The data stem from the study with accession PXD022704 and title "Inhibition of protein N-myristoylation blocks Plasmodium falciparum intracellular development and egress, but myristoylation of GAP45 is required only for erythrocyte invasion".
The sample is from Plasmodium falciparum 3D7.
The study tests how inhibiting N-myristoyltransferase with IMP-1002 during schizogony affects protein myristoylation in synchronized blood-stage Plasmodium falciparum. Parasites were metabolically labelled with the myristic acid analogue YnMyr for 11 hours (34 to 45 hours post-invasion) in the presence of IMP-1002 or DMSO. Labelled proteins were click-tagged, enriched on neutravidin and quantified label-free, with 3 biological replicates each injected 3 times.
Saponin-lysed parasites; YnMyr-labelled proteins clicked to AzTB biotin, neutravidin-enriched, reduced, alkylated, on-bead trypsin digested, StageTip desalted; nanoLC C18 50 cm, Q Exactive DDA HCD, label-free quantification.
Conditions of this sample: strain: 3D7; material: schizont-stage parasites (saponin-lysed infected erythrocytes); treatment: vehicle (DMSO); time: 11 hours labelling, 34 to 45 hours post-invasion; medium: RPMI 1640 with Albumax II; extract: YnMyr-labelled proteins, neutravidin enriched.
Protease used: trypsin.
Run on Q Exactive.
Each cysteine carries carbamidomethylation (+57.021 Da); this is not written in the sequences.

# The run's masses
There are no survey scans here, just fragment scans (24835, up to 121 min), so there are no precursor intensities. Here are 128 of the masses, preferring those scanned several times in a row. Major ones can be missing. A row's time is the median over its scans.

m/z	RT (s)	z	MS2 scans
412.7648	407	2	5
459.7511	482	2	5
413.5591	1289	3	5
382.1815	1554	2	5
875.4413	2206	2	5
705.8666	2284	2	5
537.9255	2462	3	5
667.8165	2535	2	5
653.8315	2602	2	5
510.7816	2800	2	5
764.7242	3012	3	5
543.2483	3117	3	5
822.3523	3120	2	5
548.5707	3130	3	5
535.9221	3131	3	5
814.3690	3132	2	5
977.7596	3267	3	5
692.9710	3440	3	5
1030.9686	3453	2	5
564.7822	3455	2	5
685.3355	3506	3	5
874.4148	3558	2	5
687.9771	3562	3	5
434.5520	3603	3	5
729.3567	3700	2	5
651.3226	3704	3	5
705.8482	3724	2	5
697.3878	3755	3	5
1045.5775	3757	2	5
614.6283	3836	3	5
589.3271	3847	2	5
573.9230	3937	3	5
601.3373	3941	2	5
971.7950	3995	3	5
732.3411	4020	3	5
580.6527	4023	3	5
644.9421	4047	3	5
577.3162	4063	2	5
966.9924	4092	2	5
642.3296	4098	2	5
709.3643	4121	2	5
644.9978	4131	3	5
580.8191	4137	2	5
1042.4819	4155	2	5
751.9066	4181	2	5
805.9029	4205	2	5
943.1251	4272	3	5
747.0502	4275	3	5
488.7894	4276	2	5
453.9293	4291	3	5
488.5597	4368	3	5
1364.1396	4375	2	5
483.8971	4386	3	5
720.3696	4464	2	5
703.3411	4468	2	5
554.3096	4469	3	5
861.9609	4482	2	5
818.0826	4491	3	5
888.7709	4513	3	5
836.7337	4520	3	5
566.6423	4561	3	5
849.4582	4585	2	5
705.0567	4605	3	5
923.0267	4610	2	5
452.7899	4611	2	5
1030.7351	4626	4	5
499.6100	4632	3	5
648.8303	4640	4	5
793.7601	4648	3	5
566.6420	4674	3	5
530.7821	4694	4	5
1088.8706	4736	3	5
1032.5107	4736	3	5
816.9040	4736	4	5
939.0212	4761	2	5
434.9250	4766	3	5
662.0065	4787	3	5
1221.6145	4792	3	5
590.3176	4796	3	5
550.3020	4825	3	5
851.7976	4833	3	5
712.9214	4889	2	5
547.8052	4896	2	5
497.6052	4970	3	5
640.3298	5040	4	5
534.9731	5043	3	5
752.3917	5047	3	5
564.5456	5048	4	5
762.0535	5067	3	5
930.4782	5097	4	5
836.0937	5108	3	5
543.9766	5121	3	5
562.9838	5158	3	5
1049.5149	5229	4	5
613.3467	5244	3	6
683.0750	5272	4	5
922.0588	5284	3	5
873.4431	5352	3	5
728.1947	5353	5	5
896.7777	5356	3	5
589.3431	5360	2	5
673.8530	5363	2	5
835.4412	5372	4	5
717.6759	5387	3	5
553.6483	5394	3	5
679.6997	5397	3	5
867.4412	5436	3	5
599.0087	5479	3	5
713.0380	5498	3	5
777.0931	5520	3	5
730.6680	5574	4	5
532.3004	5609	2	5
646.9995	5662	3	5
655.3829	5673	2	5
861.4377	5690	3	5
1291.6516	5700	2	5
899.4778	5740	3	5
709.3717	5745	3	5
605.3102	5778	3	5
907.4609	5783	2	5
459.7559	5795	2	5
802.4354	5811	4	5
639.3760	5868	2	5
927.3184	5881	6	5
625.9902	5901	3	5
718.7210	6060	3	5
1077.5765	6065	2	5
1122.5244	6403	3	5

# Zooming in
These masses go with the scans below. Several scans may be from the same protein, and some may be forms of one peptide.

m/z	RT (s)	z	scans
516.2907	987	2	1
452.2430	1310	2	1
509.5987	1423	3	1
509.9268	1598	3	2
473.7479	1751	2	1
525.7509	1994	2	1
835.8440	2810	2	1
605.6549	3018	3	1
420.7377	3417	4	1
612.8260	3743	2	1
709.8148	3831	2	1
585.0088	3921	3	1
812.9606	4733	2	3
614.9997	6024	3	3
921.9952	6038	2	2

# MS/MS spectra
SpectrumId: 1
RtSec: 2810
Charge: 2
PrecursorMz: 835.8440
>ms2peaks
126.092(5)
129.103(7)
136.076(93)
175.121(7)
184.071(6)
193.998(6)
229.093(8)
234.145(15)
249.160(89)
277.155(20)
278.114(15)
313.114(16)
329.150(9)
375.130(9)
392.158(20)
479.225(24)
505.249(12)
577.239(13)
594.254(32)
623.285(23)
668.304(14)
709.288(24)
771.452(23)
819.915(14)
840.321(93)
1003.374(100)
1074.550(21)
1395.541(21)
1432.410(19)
Proposed sequence: LYNNYYMDDNMSK, very high, 99%
Source protein: Uncharacterized protein (PF3D7_0204200, Q8I665)
Marked peaks: y2 at 234.145, y4 at 479.225, y5 at 594.254, y6 at 709.288, y7 at 840.321, y8 at 1003.374, b2 at 277.155, b4 at 505.249, b5 at 668.304, y1-H2O at 129.103, y5-NH3 at 577.239, a2 at 249.160, internal NN at 229.093, internal YN at 278.114, internal YNN at 392.158, immonium Y at 136.076

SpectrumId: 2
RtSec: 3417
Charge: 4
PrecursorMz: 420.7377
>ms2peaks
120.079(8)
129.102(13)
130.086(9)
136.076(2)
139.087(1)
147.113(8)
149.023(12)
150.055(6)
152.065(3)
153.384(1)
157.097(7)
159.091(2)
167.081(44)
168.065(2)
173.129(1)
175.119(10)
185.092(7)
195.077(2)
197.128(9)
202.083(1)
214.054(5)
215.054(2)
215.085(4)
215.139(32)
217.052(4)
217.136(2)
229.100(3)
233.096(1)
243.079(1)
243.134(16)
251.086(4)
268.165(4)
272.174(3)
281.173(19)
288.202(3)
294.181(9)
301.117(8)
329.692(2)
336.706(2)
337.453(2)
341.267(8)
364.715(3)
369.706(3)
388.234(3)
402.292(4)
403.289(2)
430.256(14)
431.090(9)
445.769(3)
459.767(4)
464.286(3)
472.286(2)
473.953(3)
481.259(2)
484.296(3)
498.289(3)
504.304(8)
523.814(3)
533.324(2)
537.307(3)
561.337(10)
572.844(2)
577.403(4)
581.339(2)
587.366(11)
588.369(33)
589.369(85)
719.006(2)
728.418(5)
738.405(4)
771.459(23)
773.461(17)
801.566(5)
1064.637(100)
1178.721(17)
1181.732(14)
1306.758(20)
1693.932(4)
Proposed sequence: EMIELPLRHPGLFK, very high, 99%
Source protein: Cell division cycle protein 48 homologue, putative (PF3D7_0619400, C6KT34)
Marked peaks: y1 at 147.113, y2 at 294.181, y4 at 464.286, y5 at 561.337, y5²⁺ at 281.173, y8²⁺ at 484.296, y9 at 1064.637, y10²⁺ at 589.369, y11 at 1306.758, y12³⁺ at 473.953, y1-H2O at 129.102, y1-NH3 at 130.086, b2-H2O at 243.079, a2 at 233.096, internal PGL at 268.165, internal PLRH at 504.304, immonium F at 120.079

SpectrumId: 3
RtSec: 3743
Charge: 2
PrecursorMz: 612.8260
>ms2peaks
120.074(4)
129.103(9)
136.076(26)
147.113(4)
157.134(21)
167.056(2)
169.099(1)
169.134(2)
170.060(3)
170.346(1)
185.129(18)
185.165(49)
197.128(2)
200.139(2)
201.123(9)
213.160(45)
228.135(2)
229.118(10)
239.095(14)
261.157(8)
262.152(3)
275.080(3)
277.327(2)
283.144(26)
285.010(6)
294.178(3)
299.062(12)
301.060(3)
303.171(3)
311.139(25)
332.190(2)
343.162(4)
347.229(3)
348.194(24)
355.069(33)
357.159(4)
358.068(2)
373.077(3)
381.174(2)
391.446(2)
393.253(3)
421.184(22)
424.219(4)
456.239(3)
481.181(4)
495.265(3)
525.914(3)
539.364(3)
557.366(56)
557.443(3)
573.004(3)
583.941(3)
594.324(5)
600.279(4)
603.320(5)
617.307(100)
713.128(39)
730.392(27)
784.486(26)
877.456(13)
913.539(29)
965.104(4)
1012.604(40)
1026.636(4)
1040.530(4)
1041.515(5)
Proposed sequence: AIYFLPVCNK, very high, 99%
Source protein: Uncharacterized protein (PF3D7_0204200, Q8I665)
Marked peaks: y1 at 147.113, y2 at 261.157, y3 at 421.184, y5 at 617.307, y6 at 730.392, y7 at 877.456, y8 at 1040.530, b2 at 185.129, b3 at 348.194, b4 at 495.265, y1-H2O at 129.103, y5-NH3 at 600.279, a2 at 157.134, internal PVC at 357.159, immonium Y at 136.076

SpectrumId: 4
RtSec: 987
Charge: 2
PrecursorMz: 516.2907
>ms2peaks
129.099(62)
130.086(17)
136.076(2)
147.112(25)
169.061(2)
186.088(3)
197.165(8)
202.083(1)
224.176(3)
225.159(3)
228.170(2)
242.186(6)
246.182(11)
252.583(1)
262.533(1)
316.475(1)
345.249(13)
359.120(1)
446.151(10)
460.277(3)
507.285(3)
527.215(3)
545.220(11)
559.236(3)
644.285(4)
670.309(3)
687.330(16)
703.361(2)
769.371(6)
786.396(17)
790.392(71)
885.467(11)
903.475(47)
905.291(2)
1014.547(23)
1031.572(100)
Proposed sequence: KLSNEDVVK, very high, 99%
Source protein: Uncharacterized protein (PF3D7_0204200, Q8I665)
Marked peaks: y1 at 147.112, y2 at 246.182, y3 at 345.249, y4 at 460.277, y6 at 703.361, y7 at 790.392, y8 at 903.475, b2 at 242.186, b6 at 687.330, b7 at 786.396, b8 at 885.467, y1-NH3 at 130.086, y2-H2O at 228.170, b2-H2O at 224.176, b2-NH3 at 225.159, b6-NH3 at 670.309, b7-NH3 at 769.371, precursor-H2O²⁺ at 507.285, precursor at 1031.572, internal SN at 202.083, internal NED at 359.120, internal SNED at 446.151

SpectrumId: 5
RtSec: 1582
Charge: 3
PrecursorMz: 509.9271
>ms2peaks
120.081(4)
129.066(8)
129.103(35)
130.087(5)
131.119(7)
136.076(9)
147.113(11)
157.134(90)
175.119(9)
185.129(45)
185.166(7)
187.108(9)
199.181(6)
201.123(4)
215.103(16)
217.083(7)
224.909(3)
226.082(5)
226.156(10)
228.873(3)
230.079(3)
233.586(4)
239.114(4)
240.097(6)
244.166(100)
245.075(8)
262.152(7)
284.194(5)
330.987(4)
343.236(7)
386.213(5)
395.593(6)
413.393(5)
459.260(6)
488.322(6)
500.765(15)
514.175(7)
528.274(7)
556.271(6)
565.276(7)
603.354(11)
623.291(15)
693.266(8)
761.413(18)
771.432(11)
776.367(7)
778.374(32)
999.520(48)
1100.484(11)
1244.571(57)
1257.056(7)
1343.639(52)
Proposed sequence: ALVDENN(deam)GENKVPK, moderate, 75%; else ALVDEN(deam)NGENKVPK, very low, 20%
Positional isomers that this scan does not fully resolve.
Source protein: Cell division cycle protein 48 homologue, putative (PF3D7_0619400, C6KT34)
Marked peaks (best match): y1 at 147.113, y2 at 244.166, y3 at 343.236, y7 at 771.432, y9²⁺ at 500.765, y10²⁺ at 565.276, y11 at 1244.571, y12 at 1343.639, b2 at 185.129, b3 at 284.194, b5 at 528.274, y1-H2O at 129.103, y1-NH3 at 130.087, y2-H2O at 226.156, y10-H2O²⁺ at 556.271, a2 at 157.134, internal VD-CO at 187.108, internal VD at 215.103, internal DE-CO at 217.083, internal NN(deam) at 230.079, internal DE at 245.075

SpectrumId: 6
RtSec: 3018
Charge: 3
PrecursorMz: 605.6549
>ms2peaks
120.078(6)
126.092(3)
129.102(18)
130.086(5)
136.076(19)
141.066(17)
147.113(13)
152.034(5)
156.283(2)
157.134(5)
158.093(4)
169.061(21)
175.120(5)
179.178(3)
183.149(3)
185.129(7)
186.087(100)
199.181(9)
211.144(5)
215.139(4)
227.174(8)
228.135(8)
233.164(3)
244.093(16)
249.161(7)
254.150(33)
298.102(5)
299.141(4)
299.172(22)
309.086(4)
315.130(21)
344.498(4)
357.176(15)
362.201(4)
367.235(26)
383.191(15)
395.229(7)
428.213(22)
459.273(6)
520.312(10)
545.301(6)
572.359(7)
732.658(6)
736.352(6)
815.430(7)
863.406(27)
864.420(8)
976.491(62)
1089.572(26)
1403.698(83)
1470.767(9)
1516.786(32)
Proposed sequence: ANLLANEIIEEENSKK, high, 90%
Source protein: Uncharacterized protein (PF3D7_0204200, Q8I665)
Marked peaks: y1 at 147.113, y7 at 863.406, y8 at 976.491, y9 at 1089.572, y9²⁺ at 545.301, y12 at 1403.698, y13 at 1516.786, y14²⁺ at 815.430, b2 at 186.087, b3 at 299.172, y1-H2O at 129.102, y1-NH3 at 130.086, b2-NH3 at 169.061, b4-NH3 at 395.229, a2 at 158.093, internal LA-CO at 157.134, internal LA at 185.129, internal LL-CO at 199.181, internal LL at 227.174, internal NL at 228.135, internal NE at 244.093, internal ANE at 315.130, internal NEI at 357.176, internal LANE at 428.213

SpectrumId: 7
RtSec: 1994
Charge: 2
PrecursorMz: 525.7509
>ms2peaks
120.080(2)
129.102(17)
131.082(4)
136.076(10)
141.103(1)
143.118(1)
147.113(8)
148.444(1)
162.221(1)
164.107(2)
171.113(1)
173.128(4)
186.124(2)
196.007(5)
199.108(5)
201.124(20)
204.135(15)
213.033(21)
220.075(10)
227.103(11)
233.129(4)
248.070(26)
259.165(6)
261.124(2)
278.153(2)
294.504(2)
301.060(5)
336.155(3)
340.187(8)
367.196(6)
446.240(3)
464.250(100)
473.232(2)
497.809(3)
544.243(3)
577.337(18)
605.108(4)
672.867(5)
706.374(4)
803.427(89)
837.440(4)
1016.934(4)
Proposed sequence: SCPEIPYGK, very high, 99%
Source protein: Cell division cycle protein 48 homologue, putative (PF3D7_0619400, C6KT34)
Marked peaks: y1 at 147.113, y2 at 204.135, y3 at 367.196, y4 at 464.250, y5 at 577.337, y6 at 706.374, y7 at 803.427, b2 at 248.070, y1-H2O at 129.102, y2-H2O at 186.124, y4-H2O at 446.240, y8-H2O²⁺ at 473.232, a2 at 220.075, internal PE-CO at 199.108, internal PE at 227.103, internal PY-CO at 233.129, internal PY at 261.124, internal PEI at 340.187, immonium Y at 136.076

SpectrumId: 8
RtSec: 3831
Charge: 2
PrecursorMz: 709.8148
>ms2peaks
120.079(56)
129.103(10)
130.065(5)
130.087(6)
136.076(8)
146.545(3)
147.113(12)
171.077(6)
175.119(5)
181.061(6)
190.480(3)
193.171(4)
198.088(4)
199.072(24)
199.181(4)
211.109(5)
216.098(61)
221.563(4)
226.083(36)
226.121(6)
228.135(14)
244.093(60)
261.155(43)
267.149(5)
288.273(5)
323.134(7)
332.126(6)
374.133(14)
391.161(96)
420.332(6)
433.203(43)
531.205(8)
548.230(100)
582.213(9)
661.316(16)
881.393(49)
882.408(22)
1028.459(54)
Proposed sequence: NEFFGYLN(deam)GDNK, very high, 99%
Source protein: Uncharacterized protein (PF3D7_0204200, Q8I665)
Marked peaks: y1 at 147.113, y2 at 261.155, y4 at 433.203, y5 at 548.230, y6 at 661.316, y8 at 881.393, y9 at 1028.459, b2 at 244.093, b3 at 391.161, y1-H2O at 129.103, y1-NH3 at 130.087, y5-NH3 at 531.205, b2-H2O at 226.083, b3-NH3 at 374.133, a2 at 216.098, immonium F at 120.079, immonium Y at 136.076

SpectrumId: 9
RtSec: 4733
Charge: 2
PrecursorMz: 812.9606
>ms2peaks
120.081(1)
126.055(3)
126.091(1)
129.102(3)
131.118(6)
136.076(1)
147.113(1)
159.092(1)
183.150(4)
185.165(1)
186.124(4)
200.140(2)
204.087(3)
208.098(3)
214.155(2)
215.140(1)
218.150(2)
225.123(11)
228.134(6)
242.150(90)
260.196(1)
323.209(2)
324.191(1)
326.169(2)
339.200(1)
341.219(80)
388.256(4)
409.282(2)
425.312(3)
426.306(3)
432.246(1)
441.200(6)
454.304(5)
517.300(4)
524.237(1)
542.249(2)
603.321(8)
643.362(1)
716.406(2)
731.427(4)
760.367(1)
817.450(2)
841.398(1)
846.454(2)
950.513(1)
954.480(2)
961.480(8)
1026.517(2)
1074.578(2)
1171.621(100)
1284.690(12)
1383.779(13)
Proposed sequence: IQVLPIDDTIEGLAK, very high, 99%
Source protein: Cell division cycle protein 48 homologue, putative (PF3D7_0619400, C6KT34)
Marked peaks: y1 at 147.113, y2 at 218.150, y4 at 388.256, y5 at 517.300, y7 at 731.427, y8 at 846.454, y9 at 961.480, y10 at 1074.578, y11 at 1171.621, y12 at 1284.690, y13 at 1383.779, b2 at 242.150, b3 at 341.219, b4 at 454.304, y1-H2O at 129.102, y2-H2O at 200.140, b2-NH3 at 225.123, b3-H2O at 323.209, b3-NH3 at 324.191, a2 at 214.155, a4 at 426.306, internal TI at 215.140, internal QV at 228.134, internal PID at 326.169, internal PIDD at 441.200, internal PIDDT at 542.249

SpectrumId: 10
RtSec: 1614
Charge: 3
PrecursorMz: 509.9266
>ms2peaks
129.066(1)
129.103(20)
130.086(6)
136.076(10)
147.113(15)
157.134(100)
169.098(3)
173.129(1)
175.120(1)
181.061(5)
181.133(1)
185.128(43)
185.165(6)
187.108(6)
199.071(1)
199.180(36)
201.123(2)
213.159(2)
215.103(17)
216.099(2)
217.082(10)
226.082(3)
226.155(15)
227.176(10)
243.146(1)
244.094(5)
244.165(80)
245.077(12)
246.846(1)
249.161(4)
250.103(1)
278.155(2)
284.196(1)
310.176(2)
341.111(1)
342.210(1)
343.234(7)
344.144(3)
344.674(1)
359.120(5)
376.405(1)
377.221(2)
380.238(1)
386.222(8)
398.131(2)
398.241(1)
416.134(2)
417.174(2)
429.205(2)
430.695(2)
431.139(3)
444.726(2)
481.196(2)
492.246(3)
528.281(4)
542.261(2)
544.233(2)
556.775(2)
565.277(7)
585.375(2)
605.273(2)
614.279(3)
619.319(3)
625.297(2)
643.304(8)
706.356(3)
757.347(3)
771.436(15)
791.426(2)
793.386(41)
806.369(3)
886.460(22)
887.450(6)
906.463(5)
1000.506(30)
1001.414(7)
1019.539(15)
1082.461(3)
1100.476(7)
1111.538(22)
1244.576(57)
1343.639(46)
Proposed sequence: ALVDENN(deam)GENKVPK, very high, 98%
Source protein: Cell division cycle protein 48 homologue, putative (PF3D7_0619400, C6KT34)
Marked peaks: y1 at 147.113, y2 at 244.165, y3 at 343.234, y5 at 585.375, y7 at 771.436, y7²⁺ at 386.222, y8 at 886.460, y9 at 1000.506, y10²⁺ at 565.277, y11 at 1244.576, y12 at 1343.639, b2 at 185.128, b3 at 284.196, y1-H2O at 129.103, y1-NH3 at 130.086, y2-H2O at 226.155, y7-H2O²⁺ at 377.221, y9-NH3²⁺ at 492.246, y10-H2O at 1111.538, y11-NH3²⁺ at 614.279, a2 at 157.134, internal LV-CO at 185.165, internal VD-CO at 187.108, internal LV at 213.159, internal VD at 215.103, internal EN-CO at 216.099, internal DE-CO at 217.082, internal EN-H2O at 226.082, internal NK at 243.146, internal EN at 244.094, internal DE at 245.077, internal DEN-H2O at 341.111, internal VDE at 344.144, internal DEN at 359.120

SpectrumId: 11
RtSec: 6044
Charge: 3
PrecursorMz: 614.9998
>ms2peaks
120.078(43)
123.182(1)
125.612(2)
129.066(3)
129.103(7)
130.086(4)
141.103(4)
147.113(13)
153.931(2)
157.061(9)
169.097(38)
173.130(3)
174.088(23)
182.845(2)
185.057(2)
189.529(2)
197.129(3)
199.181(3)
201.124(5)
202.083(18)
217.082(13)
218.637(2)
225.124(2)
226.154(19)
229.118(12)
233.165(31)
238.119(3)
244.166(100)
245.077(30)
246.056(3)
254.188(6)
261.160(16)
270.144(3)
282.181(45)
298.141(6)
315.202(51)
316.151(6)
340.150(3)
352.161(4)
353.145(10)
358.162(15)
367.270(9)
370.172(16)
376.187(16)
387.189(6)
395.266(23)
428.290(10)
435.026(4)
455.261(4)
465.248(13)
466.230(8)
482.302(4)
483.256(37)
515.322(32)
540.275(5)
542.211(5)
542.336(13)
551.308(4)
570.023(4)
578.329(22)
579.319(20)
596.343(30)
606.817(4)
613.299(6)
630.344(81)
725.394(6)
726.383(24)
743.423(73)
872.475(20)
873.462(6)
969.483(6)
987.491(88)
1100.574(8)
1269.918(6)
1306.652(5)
Proposed sequence: NSPAIIFIDEIDSIAPK, very high, 99%
Source protein: Cell division cycle protein 48 homologue, putative (PF3D7_0619400, C6KT34)
Marked peaks: y1 at 147.113, y2 at 244.166, y3 at 315.202, y4 at 428.290, y5 at 515.322, y6 at 630.344, y8 at 872.475, y9 at 987.491, b2 at 202.083, b4 at 370.172, b5 at 483.256, b6 at 596.343, b7 at 743.423, b10 at 1100.574, y1-H2O at 129.103, y1-NH3 at 130.086, y2-H2O at 226.154, y9-H2O at 969.483, b2-NH3 at 185.057, b4-H2O at 352.161, b4-NH3 at 353.145, b5-H2O at 465.248, b5-NH3 at 466.230, b6-H2O at 578.329, b6-NH3 at 579.319, b7-H2O at 725.394, b7-NH3 at 726.383, a2 at 174.088, a5 at 455.261, internal PA-CO at 141.103, internal PA at 169.097, internal SI-CO at 173.130, internal SI at 201.124, internal DE-CO at 217.082, internal ID at 229.118, internal IF-CO at 233.165, internal DE at 245.077, internal IF at 261.160, internal PAI at 282.181, internal IDS-H2O at 298.141, internal IDS at 316.151, internal IDE-H2O at 340.150, internal IDE at 358.162, internal FID at 376.187, internal DSIA at 387.189, internal PAII at 395.266, internal PAIIF at 542.336, immonium F at 120.078

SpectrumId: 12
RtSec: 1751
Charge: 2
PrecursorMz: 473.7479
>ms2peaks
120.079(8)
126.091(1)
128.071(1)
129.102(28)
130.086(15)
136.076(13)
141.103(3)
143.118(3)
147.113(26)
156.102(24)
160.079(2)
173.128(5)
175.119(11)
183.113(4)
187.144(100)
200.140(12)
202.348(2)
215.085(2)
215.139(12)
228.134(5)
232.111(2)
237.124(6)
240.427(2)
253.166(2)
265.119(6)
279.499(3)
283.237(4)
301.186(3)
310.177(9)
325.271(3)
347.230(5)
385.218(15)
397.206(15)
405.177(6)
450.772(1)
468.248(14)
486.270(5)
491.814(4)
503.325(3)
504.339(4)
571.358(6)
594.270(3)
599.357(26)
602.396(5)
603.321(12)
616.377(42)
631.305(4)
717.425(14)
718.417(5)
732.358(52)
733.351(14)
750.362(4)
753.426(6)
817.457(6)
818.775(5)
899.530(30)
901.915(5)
Proposed sequence: TITYASYK, very high, 99%
Source protein: GTP cyclohydrolase 1 (PF3D7_1224000, Q8I5H7)
Marked peaks: y1 at 147.113, y2 at 310.177, y3 at 397.206, y4 at 468.248, y5 at 631.305, y6 at 732.358, b2 at 215.139, y1-H2O at 129.102, y1-NH3 at 130.086, a2 at 187.144, internal TY-CO at 237.124, internal TY at 265.119, immonium Y at 136.076

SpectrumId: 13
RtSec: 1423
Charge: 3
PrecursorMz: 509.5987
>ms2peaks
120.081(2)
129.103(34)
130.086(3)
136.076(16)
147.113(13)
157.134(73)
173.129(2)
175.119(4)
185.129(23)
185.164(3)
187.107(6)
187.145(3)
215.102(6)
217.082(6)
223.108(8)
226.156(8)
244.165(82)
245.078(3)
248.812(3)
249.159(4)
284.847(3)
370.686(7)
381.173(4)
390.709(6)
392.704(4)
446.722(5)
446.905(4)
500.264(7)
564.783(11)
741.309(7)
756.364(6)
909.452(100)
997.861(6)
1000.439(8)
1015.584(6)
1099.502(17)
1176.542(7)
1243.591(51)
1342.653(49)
Against scan 10, the neutral mass is about 0.98 Da lighter. Recurring here: scan 10's b2, y1 and y2. Shifted by that mass, divided by the ion's charge: scan 10's y10²⁺ to 564.783, y11 to 1243.591, y12 to 1342.653.
Proposed sequence: ALVDENNGENKVPK, very high, 99%
Source protein: Cell division cycle protein 48 homologue, putative (PF3D7_0619400, C6KT34)
Marked peaks: y1 at 147.113, y2 at 244.165, y9²⁺ at 500.264, y10²⁺ at 564.783, y11 at 1243.591, y12 at 1342.653, b2 at 185.129, y1-H2O at 129.103, y1-NH3 at 130.086, y2-H2O at 226.156, a2 at 157.134, internal VD-CO at 187.107, internal VD at 215.102, internal DE-CO at 217.082, internal DE at 245.078

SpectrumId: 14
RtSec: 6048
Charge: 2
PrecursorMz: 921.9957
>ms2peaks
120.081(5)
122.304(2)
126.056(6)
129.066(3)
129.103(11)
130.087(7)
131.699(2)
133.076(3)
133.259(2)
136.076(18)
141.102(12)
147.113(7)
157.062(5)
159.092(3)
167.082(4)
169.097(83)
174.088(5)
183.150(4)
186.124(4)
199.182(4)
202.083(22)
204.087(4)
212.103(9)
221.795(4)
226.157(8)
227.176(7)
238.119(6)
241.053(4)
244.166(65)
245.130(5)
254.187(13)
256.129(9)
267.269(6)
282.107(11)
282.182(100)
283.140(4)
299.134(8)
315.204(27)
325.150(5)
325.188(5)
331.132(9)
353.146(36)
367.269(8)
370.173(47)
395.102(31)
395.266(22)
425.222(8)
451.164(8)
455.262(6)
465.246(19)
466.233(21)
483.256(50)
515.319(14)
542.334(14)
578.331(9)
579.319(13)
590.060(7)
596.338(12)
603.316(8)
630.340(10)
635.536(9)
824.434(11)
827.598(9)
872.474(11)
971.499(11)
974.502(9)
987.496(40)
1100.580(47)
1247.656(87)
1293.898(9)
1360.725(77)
The same neutral mass as scan 11, at another charge and at about the same time. Shared peaks include scan 11's b6, y1, y2, y3, y5, y6, y8 and y9.
Proposed sequence: NSPAIIFIDEIDSIAPK, very high, 99%
Source protein: Cell division cycle protein 48 homologue, putative (PF3D7_0619400, C6KT34)
Marked peaks: y1 at 147.113, y2 at 244.166, y3 at 315.204, y5 at 515.319, y6 at 630.340, y8 at 872.474, y9 at 987.496, y11 at 1247.656, y12 at 1360.725, b2 at 202.083, b3 at 299.134, b4 at 370.173, b5 at 483.256, b6 at 596.338, y1-H2O at 129.103, y1-NH3 at 130.087, y2-H2O at 226.157, b3-NH3 at 282.107, b4-NH3 at 353.146, b5-H2O at 465.246, b5-NH3 at 466.233, b6-H2O at 578.331, b6-NH3 at 579.319, a2 at 174.088, a5 at 455.262, internal PA-CO at 141.102, internal PA at 169.097, internal II-CO at 199.182, internal II at 227.176, internal SPA-H2O at 238.119, internal SPA at 256.129, internal PAI at 282.182, internal PAII at 395.266, internal PAIIF at 542.334, immonium F at 120.081

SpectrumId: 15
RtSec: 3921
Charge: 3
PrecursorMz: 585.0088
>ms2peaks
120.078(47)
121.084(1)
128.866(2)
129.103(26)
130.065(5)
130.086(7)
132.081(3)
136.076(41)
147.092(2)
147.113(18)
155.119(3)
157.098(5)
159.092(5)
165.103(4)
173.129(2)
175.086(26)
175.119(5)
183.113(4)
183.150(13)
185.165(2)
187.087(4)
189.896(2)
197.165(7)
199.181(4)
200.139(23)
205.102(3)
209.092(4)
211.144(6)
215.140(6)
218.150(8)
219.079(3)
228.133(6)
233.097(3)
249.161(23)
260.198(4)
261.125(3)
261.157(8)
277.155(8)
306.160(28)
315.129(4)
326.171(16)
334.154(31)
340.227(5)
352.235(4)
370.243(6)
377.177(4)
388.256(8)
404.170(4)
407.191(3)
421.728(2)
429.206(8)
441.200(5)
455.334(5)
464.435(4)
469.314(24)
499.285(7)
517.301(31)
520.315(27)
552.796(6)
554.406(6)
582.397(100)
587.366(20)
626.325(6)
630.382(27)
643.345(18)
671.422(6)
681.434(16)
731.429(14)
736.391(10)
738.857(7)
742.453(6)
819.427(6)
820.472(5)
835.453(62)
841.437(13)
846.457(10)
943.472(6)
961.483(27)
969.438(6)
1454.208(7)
Against scan 9, this peptide measures about 128.10 Da heavier. The peaks in common include scan 9's y1, y2, y4, y5, y7, y8 and y9. Moved by the same mass: scan 9's b2 to 370.243 (b3 here), b3 to 469.314 (b4 here), b4 to 582.397 (b5 here).
Proposed sequence: KIQVLPIDDTIEGLAK, very high, 99%
Source protein: Cell division cycle protein 48 homologue, putative (PF3D7_0619400, C6KT34)
Marked peaks: y1 at 147.113, y2 at 218.150, y4 at 388.256, y5 at 517.301, y6 at 630.382, y7 at 731.429, y8 at 846.457, y9 at 961.483, b3 at 370.243, b4 at 469.314, b5 at 582.397, b6²⁺ at 340.227, y1-H2O at 129.103, y1-NH3 at 130.086, y2-H2O at 200.139, y5-H2O at 499.285, y9-H2O at 943.472, b3-H2O at 352.235, a5 at 554.406, internal PID at 326.171, internal PIDD at 441.200

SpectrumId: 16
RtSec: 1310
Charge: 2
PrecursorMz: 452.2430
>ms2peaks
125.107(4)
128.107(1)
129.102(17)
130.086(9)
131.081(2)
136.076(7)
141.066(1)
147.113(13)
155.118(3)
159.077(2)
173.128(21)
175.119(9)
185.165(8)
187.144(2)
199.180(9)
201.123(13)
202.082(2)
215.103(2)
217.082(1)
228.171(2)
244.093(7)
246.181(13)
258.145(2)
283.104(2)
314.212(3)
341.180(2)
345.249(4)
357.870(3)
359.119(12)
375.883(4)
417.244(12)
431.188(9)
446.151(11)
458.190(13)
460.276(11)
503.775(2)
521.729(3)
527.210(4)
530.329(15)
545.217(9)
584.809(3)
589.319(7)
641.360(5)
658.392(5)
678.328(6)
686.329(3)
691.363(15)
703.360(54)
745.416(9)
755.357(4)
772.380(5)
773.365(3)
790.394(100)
Compared with scan 4, the neutral mass is about 128.10 Da lighter. The peaks in common include that scan's y1, y2, y3, y4, y6 and y7.
Proposed sequence: LSNEDVVK, very high, 99%
Source protein: Uncharacterized protein (PF3D7_0204200, Q8I665)
Marked peaks: y1 at 147.113, y2 at 246.181, y3 at 345.249, y4 at 460.276, y5 at 589.319, y6 at 703.360, y7 at 790.394, b2 at 201.123, y1-H2O at 129.102, y1-NH3 at 130.086, y2-H2O at 228.171, y6-NH3 at 686.329, y7-H2O at 772.380, y7-NH3 at 773.365, a2 at 173.128, internal SN at 202.082, internal DV at 215.103, internal NE at 244.093, internal NED at 359.119, internal SNED at 446.151, internal NEDV at 458.190

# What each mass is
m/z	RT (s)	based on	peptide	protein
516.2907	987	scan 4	KLSNEDVVK	Uncharacterized protein (Q8I665)
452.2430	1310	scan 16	LSNEDVVK	Uncharacterized protein (Q8I665)
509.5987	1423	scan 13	ALVDENNGENKVPK	Cell division cycle protein 48 homologue, putative (C6KT34)
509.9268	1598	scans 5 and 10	ALVDENN(deam)GENKVPK	Cell division cycle protein 48 homologue, putative (C6KT34)
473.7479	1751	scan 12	TITYASYK	GTP cyclohydrolase 1 (Q8I5H7)
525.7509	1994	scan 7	SCPEIPYGK	Cell division cycle protein 48 homologue, putative (C6KT34)
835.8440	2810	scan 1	LYNNYYMDDNMSK	Uncharacterized protein (Q8I665)
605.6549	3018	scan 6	ANLLANEIIEEENSKK	Uncharacterized protein (Q8I665)
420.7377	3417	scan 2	EMIELPLRHPGLFK	Cell division cycle protein 48 homologue, putative (C6KT34)
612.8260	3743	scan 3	AIYFLPVCNK	Uncharacterized protein (Q8I665)
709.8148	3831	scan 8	NEFFGYLN(deam)GDNK	Uncharacterized protein (Q8I665)
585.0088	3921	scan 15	KIQVLPIDDTIEGLAK	Cell division cycle protein 48 homologue, putative (C6KT34)
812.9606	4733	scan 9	IQVLPIDDTIEGLAK	Cell division cycle protein 48 homologue, putative (C6KT34)
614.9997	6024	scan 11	NSPAIIFIDEIDSIAPK	Cell division cycle protein 48 homologue, putative (C6KT34)
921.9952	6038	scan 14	NSPAIIFIDEIDSIAPK	Cell division cycle protein 48 homologue, putative (C6KT34)

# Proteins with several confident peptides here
- Scans 1, 3, 4, 6, 8 and 16: 6 peptides of Uncharacterized protein (PF3D7_0204200, Q8I665). These scans cover residues 35-46, 129-137, 146-155, 166-178 and 255-270 of its 276 residues.
- Scans 2, 5, 7, 9, 10, 11, 13, 14 and 15: 6 peptides of Cell division cycle protein 48 homologue, putative (PF3D7_0619400, C6KT34). These scans cover residues 9-22, 107-131, 221-234 and 299-315 of its 828 residues.